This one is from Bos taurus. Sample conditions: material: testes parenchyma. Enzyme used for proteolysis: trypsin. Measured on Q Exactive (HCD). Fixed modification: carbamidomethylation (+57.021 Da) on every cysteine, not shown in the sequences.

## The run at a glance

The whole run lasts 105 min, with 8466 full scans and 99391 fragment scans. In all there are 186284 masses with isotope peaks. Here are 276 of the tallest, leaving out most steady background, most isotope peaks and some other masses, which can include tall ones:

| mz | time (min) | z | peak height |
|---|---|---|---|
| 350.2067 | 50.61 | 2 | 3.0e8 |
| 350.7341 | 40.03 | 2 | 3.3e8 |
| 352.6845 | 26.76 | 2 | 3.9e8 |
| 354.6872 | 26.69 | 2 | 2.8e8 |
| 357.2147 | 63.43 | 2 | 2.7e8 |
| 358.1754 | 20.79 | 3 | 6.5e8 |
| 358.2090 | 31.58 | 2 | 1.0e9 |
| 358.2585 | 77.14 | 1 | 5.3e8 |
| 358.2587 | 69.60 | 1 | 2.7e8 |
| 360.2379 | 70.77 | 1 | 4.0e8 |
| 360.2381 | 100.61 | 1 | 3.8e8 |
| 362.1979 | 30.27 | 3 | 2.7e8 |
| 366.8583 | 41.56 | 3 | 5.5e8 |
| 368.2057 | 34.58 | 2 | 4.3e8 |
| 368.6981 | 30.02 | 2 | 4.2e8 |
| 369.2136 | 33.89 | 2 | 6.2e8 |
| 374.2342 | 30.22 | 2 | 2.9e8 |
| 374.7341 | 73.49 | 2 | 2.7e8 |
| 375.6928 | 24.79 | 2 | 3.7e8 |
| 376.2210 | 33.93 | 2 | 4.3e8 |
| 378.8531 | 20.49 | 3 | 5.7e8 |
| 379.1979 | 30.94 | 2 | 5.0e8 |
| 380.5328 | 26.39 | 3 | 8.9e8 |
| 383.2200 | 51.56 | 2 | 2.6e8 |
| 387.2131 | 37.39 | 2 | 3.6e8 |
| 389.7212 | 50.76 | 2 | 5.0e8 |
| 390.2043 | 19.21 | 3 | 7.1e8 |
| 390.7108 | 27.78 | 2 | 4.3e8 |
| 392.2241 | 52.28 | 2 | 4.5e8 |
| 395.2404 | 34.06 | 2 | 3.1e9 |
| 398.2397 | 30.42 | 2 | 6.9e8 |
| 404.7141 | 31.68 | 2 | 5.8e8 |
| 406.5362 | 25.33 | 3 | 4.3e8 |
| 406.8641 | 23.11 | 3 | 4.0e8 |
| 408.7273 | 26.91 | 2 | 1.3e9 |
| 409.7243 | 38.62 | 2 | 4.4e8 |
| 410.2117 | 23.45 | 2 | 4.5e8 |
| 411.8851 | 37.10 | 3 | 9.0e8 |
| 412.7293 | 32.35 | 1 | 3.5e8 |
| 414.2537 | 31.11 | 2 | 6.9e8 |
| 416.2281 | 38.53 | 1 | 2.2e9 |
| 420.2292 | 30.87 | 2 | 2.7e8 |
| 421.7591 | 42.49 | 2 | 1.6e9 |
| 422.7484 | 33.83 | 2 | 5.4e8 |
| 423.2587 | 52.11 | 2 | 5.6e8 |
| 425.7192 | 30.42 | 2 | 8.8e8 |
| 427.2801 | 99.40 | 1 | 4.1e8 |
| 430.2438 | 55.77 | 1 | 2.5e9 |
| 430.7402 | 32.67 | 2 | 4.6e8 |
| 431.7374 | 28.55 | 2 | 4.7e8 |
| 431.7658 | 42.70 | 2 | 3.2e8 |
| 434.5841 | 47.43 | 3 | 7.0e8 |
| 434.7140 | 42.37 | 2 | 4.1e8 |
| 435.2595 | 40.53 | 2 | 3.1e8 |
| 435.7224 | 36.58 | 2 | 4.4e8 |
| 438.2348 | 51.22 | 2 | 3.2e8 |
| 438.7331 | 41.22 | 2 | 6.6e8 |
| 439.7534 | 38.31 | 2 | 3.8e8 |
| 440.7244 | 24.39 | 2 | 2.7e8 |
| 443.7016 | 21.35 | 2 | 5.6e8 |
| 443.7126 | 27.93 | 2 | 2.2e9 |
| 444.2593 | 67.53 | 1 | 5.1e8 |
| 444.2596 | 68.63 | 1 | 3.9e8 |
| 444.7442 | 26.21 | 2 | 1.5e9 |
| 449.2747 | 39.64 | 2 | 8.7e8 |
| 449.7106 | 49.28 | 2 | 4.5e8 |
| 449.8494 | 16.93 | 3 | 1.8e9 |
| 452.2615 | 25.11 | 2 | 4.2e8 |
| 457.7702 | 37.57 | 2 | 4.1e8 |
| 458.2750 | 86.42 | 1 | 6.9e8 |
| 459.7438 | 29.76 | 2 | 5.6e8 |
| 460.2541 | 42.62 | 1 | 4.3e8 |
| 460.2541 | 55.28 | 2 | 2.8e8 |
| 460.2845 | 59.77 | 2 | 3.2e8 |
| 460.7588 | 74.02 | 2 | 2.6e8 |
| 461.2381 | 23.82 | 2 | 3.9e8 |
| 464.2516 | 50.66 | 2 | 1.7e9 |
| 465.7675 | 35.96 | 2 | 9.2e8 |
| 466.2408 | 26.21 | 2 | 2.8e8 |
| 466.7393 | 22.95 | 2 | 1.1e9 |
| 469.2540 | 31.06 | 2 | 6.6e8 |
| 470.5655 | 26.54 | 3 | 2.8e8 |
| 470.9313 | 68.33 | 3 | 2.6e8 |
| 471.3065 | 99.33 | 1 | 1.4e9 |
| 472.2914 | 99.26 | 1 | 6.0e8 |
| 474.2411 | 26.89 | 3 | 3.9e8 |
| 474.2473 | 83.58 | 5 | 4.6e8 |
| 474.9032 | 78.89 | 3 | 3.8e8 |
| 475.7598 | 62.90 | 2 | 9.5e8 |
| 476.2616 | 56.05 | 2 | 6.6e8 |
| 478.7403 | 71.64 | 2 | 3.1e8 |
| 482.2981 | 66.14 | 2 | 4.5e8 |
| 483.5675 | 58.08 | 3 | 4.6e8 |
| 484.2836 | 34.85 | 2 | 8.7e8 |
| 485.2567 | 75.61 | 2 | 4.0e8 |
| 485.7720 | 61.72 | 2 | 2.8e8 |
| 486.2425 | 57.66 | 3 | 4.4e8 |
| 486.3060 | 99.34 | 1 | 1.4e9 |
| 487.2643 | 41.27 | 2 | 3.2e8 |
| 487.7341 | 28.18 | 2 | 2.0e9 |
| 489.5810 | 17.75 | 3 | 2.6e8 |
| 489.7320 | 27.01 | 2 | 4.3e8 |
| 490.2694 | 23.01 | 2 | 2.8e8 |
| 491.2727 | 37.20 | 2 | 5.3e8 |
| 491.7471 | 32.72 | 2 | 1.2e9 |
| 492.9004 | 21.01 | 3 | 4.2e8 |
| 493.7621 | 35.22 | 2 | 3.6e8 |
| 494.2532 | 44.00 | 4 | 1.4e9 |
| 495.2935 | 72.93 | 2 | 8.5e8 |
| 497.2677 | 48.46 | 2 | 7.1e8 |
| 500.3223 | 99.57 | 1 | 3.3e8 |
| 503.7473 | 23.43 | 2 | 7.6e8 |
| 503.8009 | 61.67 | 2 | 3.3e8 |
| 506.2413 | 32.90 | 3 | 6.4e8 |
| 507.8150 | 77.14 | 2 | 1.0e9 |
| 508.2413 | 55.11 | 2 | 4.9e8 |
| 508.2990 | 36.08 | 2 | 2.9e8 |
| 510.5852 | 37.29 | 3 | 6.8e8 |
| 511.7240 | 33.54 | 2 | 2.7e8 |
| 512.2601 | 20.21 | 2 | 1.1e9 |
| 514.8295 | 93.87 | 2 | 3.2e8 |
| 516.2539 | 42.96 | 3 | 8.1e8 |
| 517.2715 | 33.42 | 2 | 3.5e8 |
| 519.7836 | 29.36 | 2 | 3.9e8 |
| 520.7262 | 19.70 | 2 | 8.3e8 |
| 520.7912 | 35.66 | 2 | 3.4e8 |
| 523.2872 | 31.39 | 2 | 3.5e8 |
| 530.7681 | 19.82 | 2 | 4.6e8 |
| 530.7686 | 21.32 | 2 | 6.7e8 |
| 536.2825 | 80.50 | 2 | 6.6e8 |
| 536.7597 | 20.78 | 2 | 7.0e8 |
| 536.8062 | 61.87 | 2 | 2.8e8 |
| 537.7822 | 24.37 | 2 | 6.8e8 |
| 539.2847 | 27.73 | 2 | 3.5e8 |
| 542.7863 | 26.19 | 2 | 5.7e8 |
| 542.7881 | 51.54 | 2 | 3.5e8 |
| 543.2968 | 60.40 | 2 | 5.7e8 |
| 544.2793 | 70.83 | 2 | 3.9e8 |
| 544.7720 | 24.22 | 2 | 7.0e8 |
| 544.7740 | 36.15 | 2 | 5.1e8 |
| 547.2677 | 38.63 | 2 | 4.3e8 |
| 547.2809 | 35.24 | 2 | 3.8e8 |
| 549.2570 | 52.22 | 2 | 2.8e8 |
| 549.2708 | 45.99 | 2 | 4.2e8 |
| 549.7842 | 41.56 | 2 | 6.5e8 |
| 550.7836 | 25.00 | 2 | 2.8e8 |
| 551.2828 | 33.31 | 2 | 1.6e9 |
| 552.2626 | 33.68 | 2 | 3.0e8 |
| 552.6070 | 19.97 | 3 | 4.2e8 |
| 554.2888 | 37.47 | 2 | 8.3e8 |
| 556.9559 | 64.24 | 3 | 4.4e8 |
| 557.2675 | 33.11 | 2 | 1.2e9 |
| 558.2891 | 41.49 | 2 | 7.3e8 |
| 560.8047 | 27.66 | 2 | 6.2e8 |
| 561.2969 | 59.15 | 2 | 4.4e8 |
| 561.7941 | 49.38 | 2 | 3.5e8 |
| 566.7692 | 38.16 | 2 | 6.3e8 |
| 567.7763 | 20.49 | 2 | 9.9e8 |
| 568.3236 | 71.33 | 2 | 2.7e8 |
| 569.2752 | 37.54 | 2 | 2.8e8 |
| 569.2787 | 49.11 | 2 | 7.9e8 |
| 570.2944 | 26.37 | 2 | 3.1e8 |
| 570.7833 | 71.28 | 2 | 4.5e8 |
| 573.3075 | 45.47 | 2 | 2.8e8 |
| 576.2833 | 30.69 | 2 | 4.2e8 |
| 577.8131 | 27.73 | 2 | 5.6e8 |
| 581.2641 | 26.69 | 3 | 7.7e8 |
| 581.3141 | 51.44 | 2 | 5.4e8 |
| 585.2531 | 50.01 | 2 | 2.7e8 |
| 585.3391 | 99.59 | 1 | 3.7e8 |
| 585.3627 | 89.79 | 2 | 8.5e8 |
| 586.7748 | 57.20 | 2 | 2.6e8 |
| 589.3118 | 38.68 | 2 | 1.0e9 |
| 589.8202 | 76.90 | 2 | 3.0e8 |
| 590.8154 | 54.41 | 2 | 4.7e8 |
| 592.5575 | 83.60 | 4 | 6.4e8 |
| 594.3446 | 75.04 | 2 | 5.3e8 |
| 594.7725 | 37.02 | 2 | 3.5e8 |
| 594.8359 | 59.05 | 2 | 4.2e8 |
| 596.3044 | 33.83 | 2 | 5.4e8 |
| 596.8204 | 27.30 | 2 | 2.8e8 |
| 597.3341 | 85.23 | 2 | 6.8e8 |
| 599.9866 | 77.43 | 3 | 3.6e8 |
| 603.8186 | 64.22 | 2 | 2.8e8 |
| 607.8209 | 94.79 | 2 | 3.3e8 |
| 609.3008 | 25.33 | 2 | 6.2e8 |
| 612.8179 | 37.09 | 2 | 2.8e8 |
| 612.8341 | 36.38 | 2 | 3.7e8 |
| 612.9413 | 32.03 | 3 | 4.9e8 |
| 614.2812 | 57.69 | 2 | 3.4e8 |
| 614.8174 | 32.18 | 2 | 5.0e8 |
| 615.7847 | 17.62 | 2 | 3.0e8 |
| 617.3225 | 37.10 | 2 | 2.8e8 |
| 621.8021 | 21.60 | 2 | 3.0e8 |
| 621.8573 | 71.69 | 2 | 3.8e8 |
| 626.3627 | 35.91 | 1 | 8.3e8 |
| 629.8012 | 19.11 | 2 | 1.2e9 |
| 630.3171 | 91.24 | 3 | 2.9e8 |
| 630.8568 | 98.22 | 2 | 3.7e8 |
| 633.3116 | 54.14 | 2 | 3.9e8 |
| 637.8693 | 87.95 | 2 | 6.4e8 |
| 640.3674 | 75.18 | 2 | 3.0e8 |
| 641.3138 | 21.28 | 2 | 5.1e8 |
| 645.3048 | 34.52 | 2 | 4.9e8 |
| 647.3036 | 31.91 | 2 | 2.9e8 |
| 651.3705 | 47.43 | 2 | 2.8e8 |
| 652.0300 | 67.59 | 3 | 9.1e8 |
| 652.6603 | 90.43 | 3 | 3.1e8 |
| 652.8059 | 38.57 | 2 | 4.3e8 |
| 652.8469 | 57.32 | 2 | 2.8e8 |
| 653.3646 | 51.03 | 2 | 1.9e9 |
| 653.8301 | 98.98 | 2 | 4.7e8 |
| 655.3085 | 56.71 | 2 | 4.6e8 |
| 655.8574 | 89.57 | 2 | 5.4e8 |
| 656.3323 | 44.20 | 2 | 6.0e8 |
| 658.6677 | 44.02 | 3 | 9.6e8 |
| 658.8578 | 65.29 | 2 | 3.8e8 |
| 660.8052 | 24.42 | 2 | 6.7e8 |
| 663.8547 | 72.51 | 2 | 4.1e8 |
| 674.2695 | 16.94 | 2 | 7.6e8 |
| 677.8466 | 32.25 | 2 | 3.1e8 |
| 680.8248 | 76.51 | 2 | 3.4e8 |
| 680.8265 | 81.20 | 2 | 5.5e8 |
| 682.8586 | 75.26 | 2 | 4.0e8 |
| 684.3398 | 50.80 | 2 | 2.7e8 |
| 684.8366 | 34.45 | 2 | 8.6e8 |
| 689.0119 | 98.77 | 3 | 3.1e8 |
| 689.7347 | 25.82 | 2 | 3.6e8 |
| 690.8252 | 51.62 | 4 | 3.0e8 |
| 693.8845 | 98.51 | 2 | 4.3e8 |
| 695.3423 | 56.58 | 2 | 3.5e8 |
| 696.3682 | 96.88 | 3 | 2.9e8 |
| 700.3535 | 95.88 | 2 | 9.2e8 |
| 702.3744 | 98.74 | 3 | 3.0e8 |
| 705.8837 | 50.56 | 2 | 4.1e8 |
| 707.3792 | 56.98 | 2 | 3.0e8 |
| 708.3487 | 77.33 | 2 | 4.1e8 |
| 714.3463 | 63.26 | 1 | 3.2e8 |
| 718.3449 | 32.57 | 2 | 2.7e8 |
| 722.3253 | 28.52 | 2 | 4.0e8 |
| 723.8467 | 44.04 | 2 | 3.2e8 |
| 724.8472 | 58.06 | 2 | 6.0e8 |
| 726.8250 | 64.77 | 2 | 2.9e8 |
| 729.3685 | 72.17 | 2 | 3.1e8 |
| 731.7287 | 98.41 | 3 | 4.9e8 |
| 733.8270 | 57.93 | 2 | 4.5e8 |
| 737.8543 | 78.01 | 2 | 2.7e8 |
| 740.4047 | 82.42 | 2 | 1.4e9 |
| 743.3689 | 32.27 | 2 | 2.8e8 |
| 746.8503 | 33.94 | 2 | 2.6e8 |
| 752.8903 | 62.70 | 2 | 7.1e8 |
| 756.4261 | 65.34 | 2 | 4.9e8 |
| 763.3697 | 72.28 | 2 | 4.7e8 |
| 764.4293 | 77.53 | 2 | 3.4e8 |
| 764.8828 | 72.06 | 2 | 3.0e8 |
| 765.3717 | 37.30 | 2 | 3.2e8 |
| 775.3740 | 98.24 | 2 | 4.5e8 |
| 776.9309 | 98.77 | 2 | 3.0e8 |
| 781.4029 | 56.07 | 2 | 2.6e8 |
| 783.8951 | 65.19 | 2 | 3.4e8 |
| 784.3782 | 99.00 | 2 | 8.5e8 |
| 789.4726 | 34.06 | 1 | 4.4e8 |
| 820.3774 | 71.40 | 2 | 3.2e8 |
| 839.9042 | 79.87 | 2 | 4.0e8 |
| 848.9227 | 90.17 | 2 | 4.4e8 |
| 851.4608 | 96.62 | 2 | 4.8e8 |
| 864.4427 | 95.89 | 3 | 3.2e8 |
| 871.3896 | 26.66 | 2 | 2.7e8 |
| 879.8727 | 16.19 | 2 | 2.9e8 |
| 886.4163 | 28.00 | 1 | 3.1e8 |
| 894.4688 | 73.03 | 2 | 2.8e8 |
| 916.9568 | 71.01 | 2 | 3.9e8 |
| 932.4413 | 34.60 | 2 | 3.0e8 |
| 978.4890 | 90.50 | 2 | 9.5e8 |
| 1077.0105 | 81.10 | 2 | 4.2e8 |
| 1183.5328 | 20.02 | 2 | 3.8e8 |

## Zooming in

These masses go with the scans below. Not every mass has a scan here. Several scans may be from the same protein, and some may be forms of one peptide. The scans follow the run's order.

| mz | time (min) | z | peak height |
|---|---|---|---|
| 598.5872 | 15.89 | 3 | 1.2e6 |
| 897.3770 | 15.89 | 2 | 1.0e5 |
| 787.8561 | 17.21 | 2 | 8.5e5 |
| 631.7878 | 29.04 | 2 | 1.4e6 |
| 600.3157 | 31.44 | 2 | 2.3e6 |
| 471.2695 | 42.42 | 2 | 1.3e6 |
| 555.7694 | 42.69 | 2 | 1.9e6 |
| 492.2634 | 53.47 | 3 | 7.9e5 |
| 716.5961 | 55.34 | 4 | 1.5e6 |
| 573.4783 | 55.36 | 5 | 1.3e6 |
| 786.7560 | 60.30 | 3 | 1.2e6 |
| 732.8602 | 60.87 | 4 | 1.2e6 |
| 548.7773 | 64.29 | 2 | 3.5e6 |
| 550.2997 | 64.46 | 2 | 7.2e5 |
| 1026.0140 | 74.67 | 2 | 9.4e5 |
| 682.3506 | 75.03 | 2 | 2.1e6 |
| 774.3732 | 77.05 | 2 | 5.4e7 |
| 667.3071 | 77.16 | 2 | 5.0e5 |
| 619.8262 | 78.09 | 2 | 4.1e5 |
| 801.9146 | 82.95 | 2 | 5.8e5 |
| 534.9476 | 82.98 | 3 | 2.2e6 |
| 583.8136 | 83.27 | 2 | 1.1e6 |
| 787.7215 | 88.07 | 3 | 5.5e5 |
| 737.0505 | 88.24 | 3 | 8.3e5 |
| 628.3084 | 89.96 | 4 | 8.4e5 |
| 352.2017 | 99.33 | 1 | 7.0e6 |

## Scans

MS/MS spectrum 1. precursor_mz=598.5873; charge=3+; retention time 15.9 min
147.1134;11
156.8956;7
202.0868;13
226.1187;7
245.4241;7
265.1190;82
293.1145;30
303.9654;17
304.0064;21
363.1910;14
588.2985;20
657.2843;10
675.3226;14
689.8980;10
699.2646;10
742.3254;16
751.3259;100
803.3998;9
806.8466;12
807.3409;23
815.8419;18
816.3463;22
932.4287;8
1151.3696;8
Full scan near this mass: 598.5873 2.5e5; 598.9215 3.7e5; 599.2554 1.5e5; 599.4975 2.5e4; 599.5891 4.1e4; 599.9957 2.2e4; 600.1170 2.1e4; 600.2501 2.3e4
Putative peptide: YESTDHEEQSPQSEK
Probability: 99%
Peaks accounted for: 147.1134 -> y1, 363.1910 -> y3, 588.2985 -> y5, 675.3226 -> y6, 803.3998 -> y7, 932.4287 -> y8, 657.2843 -> y11++, 751.3259 -> y13++, 815.8419 -> y14++, 293.1145 -> b2, 742.3254 -> y13-H2O++, 806.8466 -> y14-H2O++, 807.3409 -> y14-NH3++, 265.1190 -> a2, 226.1187 -> int. PQ, 816.3463 -> y14++ isotope

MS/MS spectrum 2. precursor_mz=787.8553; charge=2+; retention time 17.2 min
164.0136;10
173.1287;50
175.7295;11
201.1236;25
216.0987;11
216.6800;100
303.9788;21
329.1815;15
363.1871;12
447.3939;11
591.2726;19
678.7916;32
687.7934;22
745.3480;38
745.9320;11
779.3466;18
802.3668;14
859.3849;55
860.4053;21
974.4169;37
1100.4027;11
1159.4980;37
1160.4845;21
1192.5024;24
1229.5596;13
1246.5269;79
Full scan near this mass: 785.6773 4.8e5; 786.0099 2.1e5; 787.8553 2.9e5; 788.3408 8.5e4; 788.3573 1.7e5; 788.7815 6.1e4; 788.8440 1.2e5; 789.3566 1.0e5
Putative peptide: SLQSGQDGGPGGGNSEK
Probability: 99%
Peaks accounted for: 363.1871 -> y3, 591.2726 -> y6, 745.3480 -> y8, 802.3668 -> y9, 859.3849 -> y10, 974.4169 -> y11, 1159.4980 -> y13, 1246.5269 -> y14, 687.7934 -> y15++, 201.1236 -> b2, 329.1815 -> b3, 678.7916 -> y15-H2O++, 173.1287 -> a2, 779.3466 -> p-NH3++, 216.0987 -> int. QS

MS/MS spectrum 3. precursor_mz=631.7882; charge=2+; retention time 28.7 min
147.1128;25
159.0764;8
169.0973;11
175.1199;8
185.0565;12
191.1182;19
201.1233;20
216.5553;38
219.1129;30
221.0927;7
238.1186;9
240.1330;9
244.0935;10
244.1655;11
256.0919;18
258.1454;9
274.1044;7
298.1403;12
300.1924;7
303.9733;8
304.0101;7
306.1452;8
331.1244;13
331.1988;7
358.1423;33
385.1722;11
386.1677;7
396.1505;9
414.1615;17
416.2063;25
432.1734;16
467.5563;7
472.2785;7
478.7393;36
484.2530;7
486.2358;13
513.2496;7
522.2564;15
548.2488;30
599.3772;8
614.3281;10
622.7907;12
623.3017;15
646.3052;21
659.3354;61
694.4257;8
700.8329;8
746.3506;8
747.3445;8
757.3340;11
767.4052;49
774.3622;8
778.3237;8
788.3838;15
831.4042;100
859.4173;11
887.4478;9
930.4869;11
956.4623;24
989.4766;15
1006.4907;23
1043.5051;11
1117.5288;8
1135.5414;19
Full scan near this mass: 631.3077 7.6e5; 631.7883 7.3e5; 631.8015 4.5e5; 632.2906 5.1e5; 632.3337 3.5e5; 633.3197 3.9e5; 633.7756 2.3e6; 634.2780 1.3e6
Putative peptide: DSAGTP(ox)GLPM(ox)ER
Probability: 30%
Other possibilities: DSAGTP(ox)GLP(ox)MER (5%)
Peaks accounted for (top candidate): 175.1199 -> y1, 548.2488 -> y4, 831.4042 -> y7, 416.2063 -> y7++, 989.4766 -> y9, 274.1044 -> b3, 331.1244 -> b4, 432.1734 -> b5, 484.2530 -> y4-CH4SO, 767.4052 -> y7-CH4SO, 486.2358 -> y9-H2O++, 185.0565 -> b2-H2O, 256.0919 -> b3-H2O, 414.1615 -> b5-H2O, 622.7907 -> p-H2O++

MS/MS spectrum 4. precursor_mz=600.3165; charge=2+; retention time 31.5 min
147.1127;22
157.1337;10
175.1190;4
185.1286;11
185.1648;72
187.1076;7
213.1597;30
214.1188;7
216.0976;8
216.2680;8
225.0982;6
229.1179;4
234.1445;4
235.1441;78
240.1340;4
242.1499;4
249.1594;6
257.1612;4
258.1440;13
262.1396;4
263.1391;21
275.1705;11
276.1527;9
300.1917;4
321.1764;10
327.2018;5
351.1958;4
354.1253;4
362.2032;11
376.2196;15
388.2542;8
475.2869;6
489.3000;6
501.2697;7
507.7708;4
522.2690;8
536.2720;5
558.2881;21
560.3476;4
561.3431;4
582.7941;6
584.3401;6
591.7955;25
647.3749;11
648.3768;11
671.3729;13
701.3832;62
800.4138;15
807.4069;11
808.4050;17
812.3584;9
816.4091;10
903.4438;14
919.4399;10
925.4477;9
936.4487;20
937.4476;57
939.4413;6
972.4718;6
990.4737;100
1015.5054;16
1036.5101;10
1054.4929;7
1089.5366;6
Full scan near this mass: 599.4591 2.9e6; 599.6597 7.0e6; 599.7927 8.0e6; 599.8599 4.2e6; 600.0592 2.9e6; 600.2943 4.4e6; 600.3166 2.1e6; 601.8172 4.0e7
Putative peptide: LASQELGPAADK
Probability: 99%
Peaks accounted for: 147.1127 -> y1, 262.1396 -> y2, 501.2697 -> y5, 558.2881 -> y6, 671.3729 -> y7, 800.4138 -> y8, 1015.5054 -> y10, 185.1286 -> b2, 157.1337 -> a2

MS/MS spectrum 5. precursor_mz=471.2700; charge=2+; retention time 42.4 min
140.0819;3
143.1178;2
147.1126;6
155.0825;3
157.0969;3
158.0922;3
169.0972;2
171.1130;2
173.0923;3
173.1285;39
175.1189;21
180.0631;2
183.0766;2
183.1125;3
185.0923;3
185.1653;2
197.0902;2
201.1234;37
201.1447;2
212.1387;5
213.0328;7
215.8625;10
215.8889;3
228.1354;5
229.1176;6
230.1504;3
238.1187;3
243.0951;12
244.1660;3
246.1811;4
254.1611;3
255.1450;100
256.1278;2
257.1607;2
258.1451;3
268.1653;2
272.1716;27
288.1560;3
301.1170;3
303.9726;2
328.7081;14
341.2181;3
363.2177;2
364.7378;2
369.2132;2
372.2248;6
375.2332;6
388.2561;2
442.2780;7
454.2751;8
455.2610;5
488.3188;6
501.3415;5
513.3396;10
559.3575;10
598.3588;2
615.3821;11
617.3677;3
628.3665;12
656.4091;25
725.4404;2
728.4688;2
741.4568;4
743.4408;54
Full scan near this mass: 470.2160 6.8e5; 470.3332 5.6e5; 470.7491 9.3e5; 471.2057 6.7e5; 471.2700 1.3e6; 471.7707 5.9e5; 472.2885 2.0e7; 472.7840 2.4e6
Putative peptide: EALDGPIVK
Probability: 90%
Peaks accounted for: 147.1126 -> y1, 246.1811 -> y2, 513.3396 -> y5, 628.3665 -> y6, 741.4568 -> y7, 183.0766 -> b2-H2O, 173.0923 -> a2

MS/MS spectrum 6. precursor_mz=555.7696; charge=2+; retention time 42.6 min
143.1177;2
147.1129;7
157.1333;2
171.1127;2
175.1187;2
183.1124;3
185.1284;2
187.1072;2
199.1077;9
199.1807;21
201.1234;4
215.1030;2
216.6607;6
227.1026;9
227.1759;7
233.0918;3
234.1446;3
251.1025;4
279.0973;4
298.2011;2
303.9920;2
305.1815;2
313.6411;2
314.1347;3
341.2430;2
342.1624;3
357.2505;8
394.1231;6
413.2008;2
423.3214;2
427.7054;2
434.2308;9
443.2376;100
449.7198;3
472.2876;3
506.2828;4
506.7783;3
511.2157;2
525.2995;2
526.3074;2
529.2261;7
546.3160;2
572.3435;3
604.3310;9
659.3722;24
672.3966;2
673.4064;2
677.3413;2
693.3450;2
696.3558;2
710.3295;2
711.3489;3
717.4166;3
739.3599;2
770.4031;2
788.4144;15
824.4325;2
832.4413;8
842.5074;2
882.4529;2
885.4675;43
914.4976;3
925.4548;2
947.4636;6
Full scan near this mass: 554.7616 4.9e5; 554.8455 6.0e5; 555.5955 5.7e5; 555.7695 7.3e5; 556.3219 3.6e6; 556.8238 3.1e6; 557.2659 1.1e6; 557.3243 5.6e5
Putative peptide: YDDLGLEASK
Probability: 90%
Peaks accounted for: 147.1129 -> y1, 234.1446 -> y2, 305.1815 -> y3, 604.3310 -> y6, 717.4166 -> y7, 832.4413 -> y8, 947.4636 -> y9, 279.0973 -> b2, 394.1231 -> b3, 251.1025 -> a2
Looks chimeric with: LLPESSQPLK, 2+, precursor 556.32. Ions: 227.1759 -> b2, 357.2505 -> y3, 572.3435 -> y5, 659.3722 -> y6, 788.4144 -> y7, 885.4675 -> y8

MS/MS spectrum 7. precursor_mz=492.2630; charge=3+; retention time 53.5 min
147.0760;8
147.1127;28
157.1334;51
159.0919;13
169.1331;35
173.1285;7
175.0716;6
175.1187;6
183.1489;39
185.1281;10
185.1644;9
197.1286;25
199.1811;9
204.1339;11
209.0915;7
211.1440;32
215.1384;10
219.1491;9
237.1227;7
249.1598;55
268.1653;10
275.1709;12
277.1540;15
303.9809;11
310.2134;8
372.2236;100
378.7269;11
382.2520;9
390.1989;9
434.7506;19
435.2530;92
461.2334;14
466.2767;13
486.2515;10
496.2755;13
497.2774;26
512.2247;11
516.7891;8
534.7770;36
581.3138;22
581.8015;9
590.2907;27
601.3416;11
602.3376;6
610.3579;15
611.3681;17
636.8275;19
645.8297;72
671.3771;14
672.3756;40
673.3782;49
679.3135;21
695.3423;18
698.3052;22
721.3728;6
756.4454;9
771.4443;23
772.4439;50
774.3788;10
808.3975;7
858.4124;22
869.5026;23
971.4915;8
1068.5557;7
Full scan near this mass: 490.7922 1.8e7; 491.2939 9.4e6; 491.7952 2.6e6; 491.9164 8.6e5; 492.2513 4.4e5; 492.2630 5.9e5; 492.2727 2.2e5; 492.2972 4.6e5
Putative peptide: AIEEAERLSESLK
Probability: 90%
Peaks accounted for: 147.1127 -> y1, 516.7891 -> y9++, 581.3138 -> y10++, 645.8297 -> y11++, 185.1281 -> b2, 636.8275 -> y11-H2O++, 157.1334 -> a2
Looks chimeric with: YLEPLYNDYRK, 3+, precursor 491.92. Ions: 277.1540 -> b2, 466.2767 -> y3, 695.3423 -> y5, 858.4124 -> y6, 971.4915 -> y7

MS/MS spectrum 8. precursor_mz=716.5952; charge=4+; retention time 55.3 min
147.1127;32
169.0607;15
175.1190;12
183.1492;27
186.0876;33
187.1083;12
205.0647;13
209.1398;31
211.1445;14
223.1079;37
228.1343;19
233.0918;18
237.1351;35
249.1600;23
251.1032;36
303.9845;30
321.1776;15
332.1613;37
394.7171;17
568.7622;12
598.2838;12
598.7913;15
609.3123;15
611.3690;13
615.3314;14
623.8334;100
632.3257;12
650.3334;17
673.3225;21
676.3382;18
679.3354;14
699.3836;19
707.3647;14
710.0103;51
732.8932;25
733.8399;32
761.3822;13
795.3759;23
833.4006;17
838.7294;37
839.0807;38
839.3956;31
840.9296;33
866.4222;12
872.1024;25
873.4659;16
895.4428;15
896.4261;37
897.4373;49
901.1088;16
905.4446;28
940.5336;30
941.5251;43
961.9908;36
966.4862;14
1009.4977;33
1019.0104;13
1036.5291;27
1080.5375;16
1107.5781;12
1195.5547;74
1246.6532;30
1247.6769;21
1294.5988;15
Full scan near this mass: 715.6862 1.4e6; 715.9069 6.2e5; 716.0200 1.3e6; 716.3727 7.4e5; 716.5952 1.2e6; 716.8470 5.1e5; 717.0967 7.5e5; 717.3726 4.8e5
Putative peptide: YSVLQQHAEANGVDGVDALDTASHTHK
Probability: 90%
Peaks accounted for: 147.1127 -> y1, 609.3123 -> y5, 896.4261 -> y8, 1009.4977 -> y9, 1080.5375 -> y10, 1195.5547 -> y11, 598.2838 -> y11++, 676.3382 -> y13++, 733.8399 -> y14++, 838.7294 -> y24+++, 251.1032 -> b2, 895.4428 -> y18-H2O++, 233.0918 -> b2-H2O, 332.1613 -> b3-H2O, 839.3956 -> b7-NH3, 223.1079 -> a2, 598.7913 -> y11++ isotope

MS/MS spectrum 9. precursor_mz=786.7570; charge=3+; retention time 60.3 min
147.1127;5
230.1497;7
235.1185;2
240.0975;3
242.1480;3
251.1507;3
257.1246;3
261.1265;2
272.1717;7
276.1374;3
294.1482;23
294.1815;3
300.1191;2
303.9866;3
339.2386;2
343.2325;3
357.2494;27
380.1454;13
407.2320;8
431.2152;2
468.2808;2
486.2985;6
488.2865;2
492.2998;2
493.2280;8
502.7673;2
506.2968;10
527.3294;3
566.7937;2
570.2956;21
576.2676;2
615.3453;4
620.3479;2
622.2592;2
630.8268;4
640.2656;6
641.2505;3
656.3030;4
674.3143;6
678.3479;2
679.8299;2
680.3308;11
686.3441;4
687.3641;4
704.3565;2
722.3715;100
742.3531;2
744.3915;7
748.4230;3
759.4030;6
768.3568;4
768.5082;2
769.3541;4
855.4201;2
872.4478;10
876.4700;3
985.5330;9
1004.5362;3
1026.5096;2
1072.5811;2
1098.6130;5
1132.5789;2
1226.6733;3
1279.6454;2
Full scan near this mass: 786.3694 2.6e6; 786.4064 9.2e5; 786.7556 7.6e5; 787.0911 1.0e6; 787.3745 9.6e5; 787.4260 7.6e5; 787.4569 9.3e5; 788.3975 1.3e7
Putative peptide: IHLQQQQQQQLLQEETLPR
Probability: 99%
Peaks accounted for: 272.1717 -> y2, 486.2985 -> y4, 615.3453 -> y5, 744.3915 -> y6, 872.4478 -> y7, 985.5330 -> y8, 1098.6130 -> y9, 1226.6733 -> y10, 251.1507 -> b2, 492.2998 -> b4, 620.3479 -> b5, 876.4700 -> b7, 1004.5362 -> b8, 502.7673 -> b8++, 1132.5789 -> b9, 566.7937 -> b9++, 630.8268 -> b10++, 687.3641 -> b11++, 855.4201 -> y7-NH3

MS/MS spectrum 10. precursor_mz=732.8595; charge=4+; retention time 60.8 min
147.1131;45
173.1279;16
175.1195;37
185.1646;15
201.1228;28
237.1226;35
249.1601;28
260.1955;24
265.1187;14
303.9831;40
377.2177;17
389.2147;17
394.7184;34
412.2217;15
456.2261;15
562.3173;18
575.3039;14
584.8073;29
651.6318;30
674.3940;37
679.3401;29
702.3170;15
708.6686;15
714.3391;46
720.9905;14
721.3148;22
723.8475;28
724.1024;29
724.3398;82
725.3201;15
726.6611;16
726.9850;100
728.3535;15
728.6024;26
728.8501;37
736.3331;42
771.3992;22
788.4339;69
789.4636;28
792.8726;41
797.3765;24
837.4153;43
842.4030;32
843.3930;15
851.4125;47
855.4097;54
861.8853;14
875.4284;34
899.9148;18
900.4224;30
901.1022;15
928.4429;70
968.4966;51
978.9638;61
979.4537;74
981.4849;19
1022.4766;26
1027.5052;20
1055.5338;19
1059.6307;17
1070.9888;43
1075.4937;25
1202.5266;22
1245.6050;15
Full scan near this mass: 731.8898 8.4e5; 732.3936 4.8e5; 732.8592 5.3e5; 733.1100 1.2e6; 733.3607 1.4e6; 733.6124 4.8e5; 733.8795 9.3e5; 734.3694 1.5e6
Putative peptide: KTFPTVNPSTGDVICHVAEGDKADVDR
Probability: 99%
Peaks accounted for: 175.1195 -> y1, 389.2147 -> y3, 875.4284 -> y8, 1075.4937 -> y10, 736.3331 -> y13++, 792.8726 -> y14++, 842.4030 -> y15++, 899.9148 -> y16++, 928.4429 -> y17++, 978.9638 -> y18++, 1022.4766 -> y19++, 1070.9888 -> y20++, 714.3391 -> y20+++, 851.4125 -> y24+++, 900.4224 -> y25+++, 377.2177 -> b3, 674.3940 -> b6, 788.4339 -> b7, 394.7184 -> b7++, 1245.6050 -> b12, 1027.5052 -> b19++, 771.3992 -> b7-NH3, 1055.5338 -> b10-H2O, 728.3535 -> p-H2O++++, 728.6024 -> p-NH3++++, 173.1279 -> int. TV-CO, 201.1228 -> int. TV, 412.2217 -> int. PTVN, 728.8501 -> p-NH3++++ isotope

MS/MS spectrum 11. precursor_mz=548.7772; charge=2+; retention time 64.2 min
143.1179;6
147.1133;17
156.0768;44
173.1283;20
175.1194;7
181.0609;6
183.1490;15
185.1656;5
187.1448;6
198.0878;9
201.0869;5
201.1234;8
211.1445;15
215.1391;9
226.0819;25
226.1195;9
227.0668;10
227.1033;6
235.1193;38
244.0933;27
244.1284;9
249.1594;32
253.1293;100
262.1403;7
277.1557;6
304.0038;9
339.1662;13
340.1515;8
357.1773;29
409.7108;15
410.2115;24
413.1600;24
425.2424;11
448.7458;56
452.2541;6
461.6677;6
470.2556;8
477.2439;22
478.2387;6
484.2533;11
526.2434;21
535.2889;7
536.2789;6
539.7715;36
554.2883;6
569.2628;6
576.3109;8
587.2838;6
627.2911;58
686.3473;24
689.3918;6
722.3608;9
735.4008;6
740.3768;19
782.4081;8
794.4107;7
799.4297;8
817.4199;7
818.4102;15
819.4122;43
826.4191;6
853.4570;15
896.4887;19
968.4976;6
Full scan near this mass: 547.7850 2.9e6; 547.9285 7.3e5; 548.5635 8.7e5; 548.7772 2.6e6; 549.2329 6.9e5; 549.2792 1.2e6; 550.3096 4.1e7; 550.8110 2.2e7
Putative peptide: QDLLTLCPH
Probability: 99%
Peaks accounted for: 156.0768 -> y1, 253.1293 -> y2, 413.1600 -> y3, 526.2434 -> y4, 627.2911 -> y5, 740.3768 -> y6, 853.4570 -> y7, 244.0933 -> b2, 357.1773 -> b3, 470.2556 -> b4, 235.1193 -> y2-H2O, 722.3608 -> y6-H2O, 226.0819 -> b2-H2O, 227.0668 -> b2-NH3, 339.1662 -> b3-H2O, 340.1515 -> b3-NH3, 452.2541 -> b4-H2O, 826.4191 -> b7-H2O, 539.7715 -> p-H2O++, 187.1448 -> int. LT-CO, 215.1391 -> int. LT

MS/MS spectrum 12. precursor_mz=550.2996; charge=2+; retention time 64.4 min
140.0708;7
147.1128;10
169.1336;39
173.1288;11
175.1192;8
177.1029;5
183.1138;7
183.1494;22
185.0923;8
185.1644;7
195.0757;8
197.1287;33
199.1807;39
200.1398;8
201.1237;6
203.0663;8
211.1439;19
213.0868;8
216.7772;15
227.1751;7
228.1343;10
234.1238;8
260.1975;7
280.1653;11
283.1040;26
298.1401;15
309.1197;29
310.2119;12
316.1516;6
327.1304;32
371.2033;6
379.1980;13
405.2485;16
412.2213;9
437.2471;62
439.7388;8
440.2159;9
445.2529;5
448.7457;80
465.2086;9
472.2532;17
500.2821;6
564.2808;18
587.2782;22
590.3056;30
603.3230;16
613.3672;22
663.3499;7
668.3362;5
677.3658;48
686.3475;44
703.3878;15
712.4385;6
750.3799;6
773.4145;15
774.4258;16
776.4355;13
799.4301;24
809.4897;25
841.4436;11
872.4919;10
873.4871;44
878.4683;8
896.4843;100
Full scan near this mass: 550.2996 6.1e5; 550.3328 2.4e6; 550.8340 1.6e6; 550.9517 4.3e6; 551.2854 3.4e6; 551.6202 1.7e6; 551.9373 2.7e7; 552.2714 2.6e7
Putative peptide: EPVALGAWTR
Probability: 99%
Peaks accounted for: 175.1192 -> y1, 590.3056 -> y5, 703.3878 -> y6, 774.4258 -> y7, 873.4871 -> y8, 437.2471 -> y8++, 379.1980 -> b4-H2O

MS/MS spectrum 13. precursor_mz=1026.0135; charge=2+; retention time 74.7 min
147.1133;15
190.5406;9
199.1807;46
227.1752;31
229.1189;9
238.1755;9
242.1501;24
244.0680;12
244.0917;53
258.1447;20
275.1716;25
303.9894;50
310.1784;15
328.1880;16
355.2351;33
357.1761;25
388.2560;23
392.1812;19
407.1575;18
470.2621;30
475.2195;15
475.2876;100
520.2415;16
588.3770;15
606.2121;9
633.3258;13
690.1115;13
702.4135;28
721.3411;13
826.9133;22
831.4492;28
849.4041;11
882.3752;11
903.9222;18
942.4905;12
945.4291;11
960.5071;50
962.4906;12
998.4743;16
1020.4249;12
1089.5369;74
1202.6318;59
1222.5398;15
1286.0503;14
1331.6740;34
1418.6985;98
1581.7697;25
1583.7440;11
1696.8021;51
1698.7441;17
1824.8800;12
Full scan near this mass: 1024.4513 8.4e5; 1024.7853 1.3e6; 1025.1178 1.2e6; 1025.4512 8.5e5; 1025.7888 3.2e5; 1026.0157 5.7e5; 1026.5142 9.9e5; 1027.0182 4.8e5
Putative peptide: LLQDYSELEEENISLQK
Probability: 99%
Peaks accounted for: 147.1133 -> y1, 275.1716 -> y2, 388.2560 -> y3, 475.2876 -> y4, 588.3770 -> y5, 702.4135 -> y6, 831.4492 -> y7, 960.5071 -> y8, 1089.5369 -> y9, 1202.6318 -> y10, 1331.6740 -> y11, 1418.6985 -> y12, 1581.7697 -> y13, 1696.8021 -> y14, 1824.8800 -> y15, 227.1752 -> b2, 355.2351 -> b3, 470.2621 -> b4, 633.3258 -> b5, 849.4041 -> b7, 962.4906 -> b8, 258.1447 -> y2-NH3, 942.4905 -> y8-H2O, 903.9222 -> y15-H2O++, 199.1807 -> a2, 242.1501 -> int. LQ, 244.0917 -> int. QD, 357.1761 -> int. LQD, 407.1575 -> int. QDY, 520.2415 -> int. LQDY

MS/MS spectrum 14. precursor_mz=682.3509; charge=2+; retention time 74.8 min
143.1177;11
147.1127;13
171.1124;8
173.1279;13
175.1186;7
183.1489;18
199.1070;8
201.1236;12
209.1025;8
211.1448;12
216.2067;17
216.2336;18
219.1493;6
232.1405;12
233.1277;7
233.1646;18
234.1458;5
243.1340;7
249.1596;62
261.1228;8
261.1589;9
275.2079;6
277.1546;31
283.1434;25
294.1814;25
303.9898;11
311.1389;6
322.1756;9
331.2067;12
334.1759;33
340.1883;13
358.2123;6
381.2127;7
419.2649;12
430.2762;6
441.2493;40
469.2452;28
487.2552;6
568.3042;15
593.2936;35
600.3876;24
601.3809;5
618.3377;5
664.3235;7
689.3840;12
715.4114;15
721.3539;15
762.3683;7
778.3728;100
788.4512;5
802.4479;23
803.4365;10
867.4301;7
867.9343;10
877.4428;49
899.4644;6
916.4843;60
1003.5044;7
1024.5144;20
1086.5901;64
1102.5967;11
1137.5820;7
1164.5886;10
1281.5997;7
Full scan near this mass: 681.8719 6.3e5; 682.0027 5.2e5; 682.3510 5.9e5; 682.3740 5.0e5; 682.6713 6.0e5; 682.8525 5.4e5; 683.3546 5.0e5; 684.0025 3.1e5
Putative peptide: EPLFVGGAPDFSK
Probability: 99%
Peaks accounted for: 147.1127 -> y1, 234.1458 -> y2, 381.2127 -> y3, 593.2936 -> y5, 664.3235 -> y6, 721.3539 -> y7, 778.3728 -> y8, 877.4428 -> y9, 1024.5144 -> y10, 1137.5820 -> y11, 340.1883 -> b3, 487.2552 -> b4, 322.1756 -> b3-H2O, 469.2452 -> b4-H2O, 568.3042 -> b5-H2O, 199.1070 -> a2, 358.2123 -> int. PLF
Looks chimeric with: YLGINSDGLVVGR, 2+, precursor 681.87. Ions: 175.1186 -> y1, 232.1405 -> y2, 277.1546 -> b2, 331.2067 -> y3, 334.1759 -> b3, 430.2762 -> y4, 600.3876 -> y6, 715.4114 -> y7, 802.4479 -> y8, 916.4843 -> y9, 1086.5901 -> y11

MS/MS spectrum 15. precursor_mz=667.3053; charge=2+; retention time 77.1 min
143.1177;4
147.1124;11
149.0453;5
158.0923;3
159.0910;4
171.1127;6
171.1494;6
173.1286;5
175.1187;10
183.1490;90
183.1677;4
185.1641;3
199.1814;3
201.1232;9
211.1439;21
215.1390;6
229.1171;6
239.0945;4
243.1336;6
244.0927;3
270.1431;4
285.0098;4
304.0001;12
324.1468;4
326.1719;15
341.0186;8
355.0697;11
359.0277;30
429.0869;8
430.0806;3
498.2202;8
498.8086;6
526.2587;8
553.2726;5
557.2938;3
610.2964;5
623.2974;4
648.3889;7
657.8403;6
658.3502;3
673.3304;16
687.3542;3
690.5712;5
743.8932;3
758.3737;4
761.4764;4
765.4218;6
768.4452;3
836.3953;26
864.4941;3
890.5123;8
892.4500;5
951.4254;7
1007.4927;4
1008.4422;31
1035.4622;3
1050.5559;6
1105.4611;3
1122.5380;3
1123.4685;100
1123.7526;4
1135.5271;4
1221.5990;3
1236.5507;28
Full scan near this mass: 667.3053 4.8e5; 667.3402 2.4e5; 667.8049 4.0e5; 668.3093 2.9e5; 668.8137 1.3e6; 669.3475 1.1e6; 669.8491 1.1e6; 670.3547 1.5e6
Putative peptide: PIDGDYFSYTR
Probability: 99%
Peaks accounted for: 175.1187 -> y1, 526.2587 -> y4, 673.3304 -> y5, 836.3953 -> y6, 951.4254 -> y7, 1008.4422 -> y8, 1123.4685 -> y9, 1236.5507 -> y10, 211.1439 -> b2, 326.1719 -> b3, 498.2202 -> b5, 158.0923 -> y1-NH3, 1105.4611 -> y9-H2O, 183.1490 -> a2, 201.1232 -> int. ID-CO, 229.1171 -> int. ID

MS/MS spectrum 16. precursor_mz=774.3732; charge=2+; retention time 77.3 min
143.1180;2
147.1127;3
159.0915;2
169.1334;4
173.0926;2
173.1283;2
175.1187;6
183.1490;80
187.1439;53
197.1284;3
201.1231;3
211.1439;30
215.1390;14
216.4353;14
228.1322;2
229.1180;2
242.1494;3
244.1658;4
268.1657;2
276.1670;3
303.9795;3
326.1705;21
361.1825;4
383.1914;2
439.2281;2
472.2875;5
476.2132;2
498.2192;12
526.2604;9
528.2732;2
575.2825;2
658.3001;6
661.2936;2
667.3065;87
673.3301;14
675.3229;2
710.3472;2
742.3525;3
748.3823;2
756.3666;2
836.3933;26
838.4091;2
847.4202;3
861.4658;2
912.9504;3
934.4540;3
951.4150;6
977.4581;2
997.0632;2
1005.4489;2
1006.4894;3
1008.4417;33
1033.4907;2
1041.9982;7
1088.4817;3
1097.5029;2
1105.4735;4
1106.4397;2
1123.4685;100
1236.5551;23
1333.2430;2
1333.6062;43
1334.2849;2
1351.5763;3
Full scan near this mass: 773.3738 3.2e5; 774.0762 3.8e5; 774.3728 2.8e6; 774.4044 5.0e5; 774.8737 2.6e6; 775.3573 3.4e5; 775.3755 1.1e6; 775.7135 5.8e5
Relative to scan 15, the neutral mass is about 214.14 Da heavier. Shared peaks include scan 15's y1, y4, y5, y6, y7, y8, y9 and y10.
Putative peptide: TIPIDGDYFSYTR
Probability: 99%
Peaks accounted for: 175.1187 -> y1, 276.1670 -> y2, 439.2281 -> y3, 526.2604 -> y4, 673.3301 -> y5, 836.3933 -> y6, 951.4150 -> y7, 476.2132 -> y7++, 1008.4417 -> y8, 1123.4685 -> y9, 1236.5551 -> y10, 1333.6062 -> y11, 667.3065 -> y11++, 215.1390 -> b2, 1106.4397 -> y9-NH3, 658.3001 -> y11-H2O++, 197.1284 -> b2-H2O, 187.1439 -> a2, 183.1490 -> int. IP-CO, 201.1231 -> int. ID-CO, 211.1439 -> int. IP, 229.1180 -> int. ID, 326.1705 -> int. PID, 383.1914 -> int. PIDG, 498.2192 -> int. PIDGD

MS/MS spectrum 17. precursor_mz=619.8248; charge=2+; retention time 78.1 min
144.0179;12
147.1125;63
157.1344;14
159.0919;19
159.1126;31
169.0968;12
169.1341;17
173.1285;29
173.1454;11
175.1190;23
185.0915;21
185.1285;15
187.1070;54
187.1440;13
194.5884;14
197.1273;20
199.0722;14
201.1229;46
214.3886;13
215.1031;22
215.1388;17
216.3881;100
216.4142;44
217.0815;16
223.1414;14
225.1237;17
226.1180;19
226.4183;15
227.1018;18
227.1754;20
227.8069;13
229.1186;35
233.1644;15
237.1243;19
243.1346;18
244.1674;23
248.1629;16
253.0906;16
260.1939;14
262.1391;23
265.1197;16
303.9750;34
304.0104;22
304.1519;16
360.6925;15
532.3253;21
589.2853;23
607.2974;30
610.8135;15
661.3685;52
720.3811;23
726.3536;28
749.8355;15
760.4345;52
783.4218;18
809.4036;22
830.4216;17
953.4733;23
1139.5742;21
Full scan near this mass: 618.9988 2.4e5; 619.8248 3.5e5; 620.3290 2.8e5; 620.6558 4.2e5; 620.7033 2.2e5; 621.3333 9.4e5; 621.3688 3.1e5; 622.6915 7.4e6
Putative peptide: VDTYVEFPLR
Probability: 90%
Peaks accounted for: 175.1190 -> y1, 532.3253 -> y4, 661.3685 -> y5, 760.4345 -> y6, 1139.5742 -> y9, 215.1031 -> b2, 187.1070 -> a2

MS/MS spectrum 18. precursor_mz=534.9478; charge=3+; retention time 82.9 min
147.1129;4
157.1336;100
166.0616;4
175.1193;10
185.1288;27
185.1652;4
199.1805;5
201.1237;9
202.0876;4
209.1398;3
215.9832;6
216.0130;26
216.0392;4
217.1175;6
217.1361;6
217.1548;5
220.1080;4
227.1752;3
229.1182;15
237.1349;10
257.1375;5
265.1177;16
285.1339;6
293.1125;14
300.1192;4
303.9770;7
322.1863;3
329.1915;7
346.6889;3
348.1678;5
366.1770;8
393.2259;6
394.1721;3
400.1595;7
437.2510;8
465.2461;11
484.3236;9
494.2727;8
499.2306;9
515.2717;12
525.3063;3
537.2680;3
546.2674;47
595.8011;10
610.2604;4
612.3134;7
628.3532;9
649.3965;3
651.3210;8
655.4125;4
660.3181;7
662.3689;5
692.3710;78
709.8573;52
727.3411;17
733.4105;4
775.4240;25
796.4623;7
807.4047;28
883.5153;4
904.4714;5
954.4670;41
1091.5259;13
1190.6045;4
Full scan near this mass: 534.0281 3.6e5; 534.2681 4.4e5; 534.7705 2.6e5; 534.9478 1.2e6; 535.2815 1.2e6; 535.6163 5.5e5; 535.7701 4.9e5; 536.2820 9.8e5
Putative peptide: AIVEVHFDPTTAFR
Probability: 99%
Peaks accounted for: 175.1193 -> y1, 322.1863 -> y2, 393.2259 -> y3, 494.2727 -> y4, 692.3710 -> y6, 346.6889 -> y6++, 807.4047 -> y7, 954.4670 -> y8, 1091.5259 -> y9, 546.2674 -> y9++, 1190.6045 -> y10, 595.8011 -> y10++, 660.3181 -> y11++, 709.8573 -> y12++, 185.1288 -> b2, 537.2680 -> y9-H2O++, 651.3210 -> y11-H2O++, 157.1336 -> a2, 201.1237 -> int. VE-CO, 209.1398 -> int. VH-CO, 229.1182 -> int. VE, 237.1349 -> int. VH, 257.1375 -> int. HF-CO, 285.1339 -> int. HF, 348.1678 -> int. EVH-H2O, 366.1770 -> int. EVH, 400.1595 -> int. HFD, 465.2461 -> int. VEVH, 499.2306 -> int. VHFD
Looks chimeric with: YEFLWGPR, 2+, precursor 534.27. Ions: 293.1125 -> b2, 329.1915 -> y3, 515.2717 -> y4, 628.3532 -> y5, 775.4240 -> y6, 904.4714 -> y7

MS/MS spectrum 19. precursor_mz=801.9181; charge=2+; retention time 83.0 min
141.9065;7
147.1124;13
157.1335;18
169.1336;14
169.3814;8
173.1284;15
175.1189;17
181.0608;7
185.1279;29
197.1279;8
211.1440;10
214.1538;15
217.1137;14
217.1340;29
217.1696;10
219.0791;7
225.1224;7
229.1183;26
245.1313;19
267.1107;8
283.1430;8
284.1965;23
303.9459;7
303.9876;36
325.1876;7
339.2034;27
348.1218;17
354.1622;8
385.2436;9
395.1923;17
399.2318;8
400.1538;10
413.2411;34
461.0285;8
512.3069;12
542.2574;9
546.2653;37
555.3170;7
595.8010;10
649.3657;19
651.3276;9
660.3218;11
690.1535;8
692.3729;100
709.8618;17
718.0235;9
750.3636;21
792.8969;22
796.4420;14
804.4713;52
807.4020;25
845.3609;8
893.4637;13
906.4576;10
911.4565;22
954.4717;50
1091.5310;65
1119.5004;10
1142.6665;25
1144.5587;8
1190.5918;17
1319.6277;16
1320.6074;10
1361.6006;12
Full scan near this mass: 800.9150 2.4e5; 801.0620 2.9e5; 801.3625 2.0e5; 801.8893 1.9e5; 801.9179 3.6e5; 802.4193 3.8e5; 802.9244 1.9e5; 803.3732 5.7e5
Same neutral mass as scan 18, in a different charge state and at about the same time. The peaks in common include scan 18's y7, y8, y9, y9++, y10, y10++, y11++ and y12++.
Putative peptide: AIVEVHFDPTTAFR
Probability: 99%
Peaks accounted for: 175.1189 -> y1, 692.3729 -> y6, 807.4020 -> y7, 954.4717 -> y8, 1091.5310 -> y9, 546.2653 -> y9++, 1190.5918 -> y10, 595.8010 -> y10++, 1319.6277 -> y11, 660.3218 -> y11++, 709.8618 -> y12++, 185.1279 -> b2, 284.1965 -> b3, 413.2411 -> b4, 512.3069 -> b5, 649.3657 -> b6, 796.4420 -> b7, 911.4565 -> b8, 395.1923 -> y7-H2O++, 893.4637 -> b8-H2O, 157.1335 -> a2, 385.2436 -> a4, 229.1183 -> int. VE

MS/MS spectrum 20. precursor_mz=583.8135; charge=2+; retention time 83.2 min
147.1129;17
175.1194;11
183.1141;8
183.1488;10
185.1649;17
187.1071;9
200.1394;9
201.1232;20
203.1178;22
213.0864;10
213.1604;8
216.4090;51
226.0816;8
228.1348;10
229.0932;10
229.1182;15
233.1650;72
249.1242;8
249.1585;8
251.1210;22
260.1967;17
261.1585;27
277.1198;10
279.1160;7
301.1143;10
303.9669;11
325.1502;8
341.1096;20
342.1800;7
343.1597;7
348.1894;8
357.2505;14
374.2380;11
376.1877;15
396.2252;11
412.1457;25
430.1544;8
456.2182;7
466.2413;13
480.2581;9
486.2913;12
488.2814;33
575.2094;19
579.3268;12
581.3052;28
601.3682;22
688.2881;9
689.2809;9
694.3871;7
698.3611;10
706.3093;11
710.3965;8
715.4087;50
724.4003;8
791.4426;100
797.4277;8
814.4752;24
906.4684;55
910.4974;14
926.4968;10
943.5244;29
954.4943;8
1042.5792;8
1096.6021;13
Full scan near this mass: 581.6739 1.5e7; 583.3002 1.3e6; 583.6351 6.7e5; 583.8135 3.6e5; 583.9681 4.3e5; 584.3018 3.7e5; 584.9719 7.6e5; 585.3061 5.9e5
Putative peptide: FLDPITGTFR
Probability: 99%
Peaks accounted for: 175.1194 -> y1, 480.2581 -> y4, 581.3052 -> y5, 694.3871 -> y6, 791.4426 -> y7, 396.2252 -> y7++, 906.4684 -> y8, 261.1585 -> b2, 376.1877 -> b3, 233.1650 -> a2, 348.1894 -> a3
Looks chimeric with: ENDAYLVEVNLNNIK, 3+, precursor 583.30. Ions: 147.1129 -> y1, 260.1967 -> y2, 374.2380 -> y3, 430.1544 -> b4, 488.2814 -> y4, 601.3682 -> y5, 706.3093 -> b6, 715.4087 -> y6, 814.4752 -> y7, 943.5244 -> y8

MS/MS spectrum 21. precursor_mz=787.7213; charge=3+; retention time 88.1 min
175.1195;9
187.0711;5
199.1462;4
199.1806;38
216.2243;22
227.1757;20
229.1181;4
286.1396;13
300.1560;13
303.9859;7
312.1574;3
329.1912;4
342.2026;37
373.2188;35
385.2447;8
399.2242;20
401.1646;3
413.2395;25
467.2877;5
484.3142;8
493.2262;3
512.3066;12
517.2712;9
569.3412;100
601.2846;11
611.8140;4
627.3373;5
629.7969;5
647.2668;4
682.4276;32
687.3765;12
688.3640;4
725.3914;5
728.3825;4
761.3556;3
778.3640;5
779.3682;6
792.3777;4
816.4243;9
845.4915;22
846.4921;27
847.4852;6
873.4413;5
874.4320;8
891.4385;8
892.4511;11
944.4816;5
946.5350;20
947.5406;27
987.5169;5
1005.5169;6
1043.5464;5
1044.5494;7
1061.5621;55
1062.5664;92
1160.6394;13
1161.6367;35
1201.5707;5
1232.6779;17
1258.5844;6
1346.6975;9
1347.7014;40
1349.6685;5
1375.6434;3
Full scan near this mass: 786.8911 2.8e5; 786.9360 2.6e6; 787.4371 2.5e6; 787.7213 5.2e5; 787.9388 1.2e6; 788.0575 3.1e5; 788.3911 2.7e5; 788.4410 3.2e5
Putative peptide: QGLEISIQSFGPCQEGITSGPR
Probability: 90%
Peaks accounted for: 175.1195 -> y1, 329.1912 -> y3, 517.2712 -> y5, 687.3765 -> y7, 816.4243 -> y8, 944.4816 -> y9, 1201.5707 -> y11, 601.2846 -> y11++, 1258.5844 -> y12, 629.7969 -> y12++
Looks chimeric with: LLDAVDTYIPVPTR, 2+, precursor 786.94. Ions: 227.1757 -> b2, 342.2026 -> b3, 373.2188 -> y3, 413.2395 -> b4, 512.3066 -> b5, 569.3412 -> y5, 627.3373 -> b6, 682.4276 -> y6, 728.3825 -> b7, 845.4915 -> y7, 946.5350 -> y8, 1061.5621 -> y9, 1160.6394 -> y10, 1346.6975 -> y12

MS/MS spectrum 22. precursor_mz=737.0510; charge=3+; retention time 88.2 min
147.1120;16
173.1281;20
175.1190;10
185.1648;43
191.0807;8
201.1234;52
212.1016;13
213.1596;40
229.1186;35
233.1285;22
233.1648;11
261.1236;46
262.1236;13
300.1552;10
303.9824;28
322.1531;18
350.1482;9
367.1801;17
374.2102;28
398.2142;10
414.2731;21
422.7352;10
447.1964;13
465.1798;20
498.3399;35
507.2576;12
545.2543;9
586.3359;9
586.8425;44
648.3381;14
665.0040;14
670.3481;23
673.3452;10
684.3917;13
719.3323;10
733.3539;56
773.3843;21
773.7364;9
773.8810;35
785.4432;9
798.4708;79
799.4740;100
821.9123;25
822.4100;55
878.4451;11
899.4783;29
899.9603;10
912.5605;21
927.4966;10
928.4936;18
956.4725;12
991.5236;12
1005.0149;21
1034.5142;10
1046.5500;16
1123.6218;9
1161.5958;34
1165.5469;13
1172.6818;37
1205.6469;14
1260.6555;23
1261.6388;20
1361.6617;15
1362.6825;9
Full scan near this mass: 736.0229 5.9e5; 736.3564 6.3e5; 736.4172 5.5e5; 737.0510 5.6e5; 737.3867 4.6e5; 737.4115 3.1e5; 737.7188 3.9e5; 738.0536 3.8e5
Putative peptide: LSPNSLVHPVMSTLPELSCK
Probability: 90%
Peaks accounted for: 147.1120 -> y1, 507.2576 -> y4, 733.3539 -> y6, 367.1801 -> y6++, 1034.5142 -> y9, 1165.5469 -> y10, 1361.6617 -> y12, 899.4783 -> y16++, 956.4725 -> y17++, 1005.0149 -> y18++, 201.1234 -> b2, 927.4966 -> b9-H2O, 928.4936 -> b9-NH3, 673.3452 -> b13-H2O++, 899.9603 -> b17-NH3++, 173.1281 -> a2

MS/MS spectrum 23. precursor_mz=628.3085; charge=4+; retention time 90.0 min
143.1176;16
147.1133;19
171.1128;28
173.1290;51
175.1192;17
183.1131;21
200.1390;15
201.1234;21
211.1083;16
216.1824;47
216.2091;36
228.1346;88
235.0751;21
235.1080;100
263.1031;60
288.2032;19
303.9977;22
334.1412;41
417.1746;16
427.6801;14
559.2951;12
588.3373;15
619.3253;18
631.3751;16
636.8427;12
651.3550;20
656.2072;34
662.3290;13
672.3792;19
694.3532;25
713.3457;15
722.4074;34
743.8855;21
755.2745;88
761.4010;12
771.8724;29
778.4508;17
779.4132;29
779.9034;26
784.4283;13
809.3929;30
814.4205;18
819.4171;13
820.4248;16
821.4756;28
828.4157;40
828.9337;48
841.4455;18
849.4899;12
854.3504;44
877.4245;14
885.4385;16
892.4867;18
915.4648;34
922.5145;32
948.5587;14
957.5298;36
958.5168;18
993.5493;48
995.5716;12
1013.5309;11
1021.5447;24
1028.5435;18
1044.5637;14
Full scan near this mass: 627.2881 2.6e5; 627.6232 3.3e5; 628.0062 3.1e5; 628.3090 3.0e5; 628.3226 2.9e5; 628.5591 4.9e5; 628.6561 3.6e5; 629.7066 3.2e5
Putative peptide: CHEDNVVVAVDSATNQVLHFQK
Probability: 90%
Peaks accounted for: 147.1133 -> y1, 559.2951 -> y4, 672.3792 -> y5, 636.8427 -> y11++, 694.3532 -> y12++, 743.8855 -> y13++, 779.4132 -> y14++, 828.9337 -> y15++, 656.2072 -> b5, 755.2745 -> b6, 854.3504 -> b7, 427.6801 -> b7++, 820.4248 -> y15-NH3++

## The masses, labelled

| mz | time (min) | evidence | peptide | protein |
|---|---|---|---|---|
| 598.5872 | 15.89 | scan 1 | YESTDHEEQSPQSEK | USP8 |
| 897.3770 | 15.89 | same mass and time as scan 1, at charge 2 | YESTDHEEQSPQSEK | USP8 |
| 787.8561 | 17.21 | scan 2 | SLQSGQDGGPGGGNSEK | LIMD1 |
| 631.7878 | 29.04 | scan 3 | DSAGTP(ox)GLPM(ox)ER (only a guess) | AGRN, if the peptide is right |
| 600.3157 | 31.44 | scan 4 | LASQELGPAADK | BICD2 |
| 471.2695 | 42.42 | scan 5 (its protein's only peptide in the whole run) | EALDGPIVK | ERN1 (rests on one peptide) |
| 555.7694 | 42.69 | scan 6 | YDDLGLEASK | LIMD1 |
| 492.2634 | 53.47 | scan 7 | AIEEAERLSESLK | USP8 |
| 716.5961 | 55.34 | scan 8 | YSVLQQHAEANGVDGVDALDTASHTHK | SORT1 |
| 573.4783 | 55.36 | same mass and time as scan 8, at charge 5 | YSVLQQHAEANGVDGVDALDTASHTHK | SORT1 |
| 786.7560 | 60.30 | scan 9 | IHLQQQQQQQLLQEETLPR | LIMD1 |
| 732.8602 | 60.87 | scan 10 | KTFPTVNPSTGDVICHVAEGDKADVDR | ALDH2 |
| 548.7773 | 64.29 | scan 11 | QDLLTLCPH | INSL3 |
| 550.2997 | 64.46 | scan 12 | EPVALGAWTR | AGRN |
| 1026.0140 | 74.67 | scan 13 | LLQDYSELEEENISLQK | BICD2 |
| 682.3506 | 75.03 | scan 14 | EPLFVGGAPDFSK | AGRN |
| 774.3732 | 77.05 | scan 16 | TIPIDGDYFSYTR | ALDH2 |
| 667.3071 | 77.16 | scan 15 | PIDGDYFSYTR | ALDH2 |
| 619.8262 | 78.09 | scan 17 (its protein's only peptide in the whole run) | VDTYVEFPLR | USP3 (rests on one peptide) |
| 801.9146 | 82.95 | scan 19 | AIVEVHFDPTTAFR | AGRN |
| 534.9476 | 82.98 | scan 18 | AIVEVHFDPTTAFR | AGRN |
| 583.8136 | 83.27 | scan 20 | FLDPITGTFR | USP8 |
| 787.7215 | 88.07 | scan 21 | QGLEISIQSFGPCQEGITSGPR | AGRN |
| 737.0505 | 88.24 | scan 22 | LSPNSLVHPVMSTLPELSCK | LIMD1 |
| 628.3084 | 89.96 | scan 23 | CHEDNVVVAVDSATNQVLHFQK | EIF2B5 |
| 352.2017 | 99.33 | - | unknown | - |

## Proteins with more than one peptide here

- Scans 1, 7 and 20: 3 peptides of Ubiquitin carboxyl-terminal hydrolase 8 (USP8, Q0IIM6). These scans cover residues 98-110, 424-438 and 625-634 of its 1085 residues.
- Scans 2, 6, 9 and 22: 4 peptides of LIM domain-containing protein 1 (LIMD1, G5E5X0). These scans cover residues 4-13, 55-73, 241-257 and 381-400 of its 674 residues.
- Scans 4 and 13: 2 peptides of BICD cargo adaptor 2 (BICD2, G3N3P0). These scans cover residues 177-193 and 637-648 of its 805 residues.
- Scans 10, 15 and 16: 3 peptides of Aldehyde dehydrogenase, mitochondrial (ALDH2, P20000). These scans cover residues 55-81 and 163-175 of its 520 residues.
- Scans 12, 14, 18, 19 and 21: 4 peptides of Agrin (AGRN, A0A3Q1LTY7). These scans cover residues 984-1005, 1227-1240, 1740-1749 and 1784-1796 of its 2068 residues. Scan 3 may belong here too.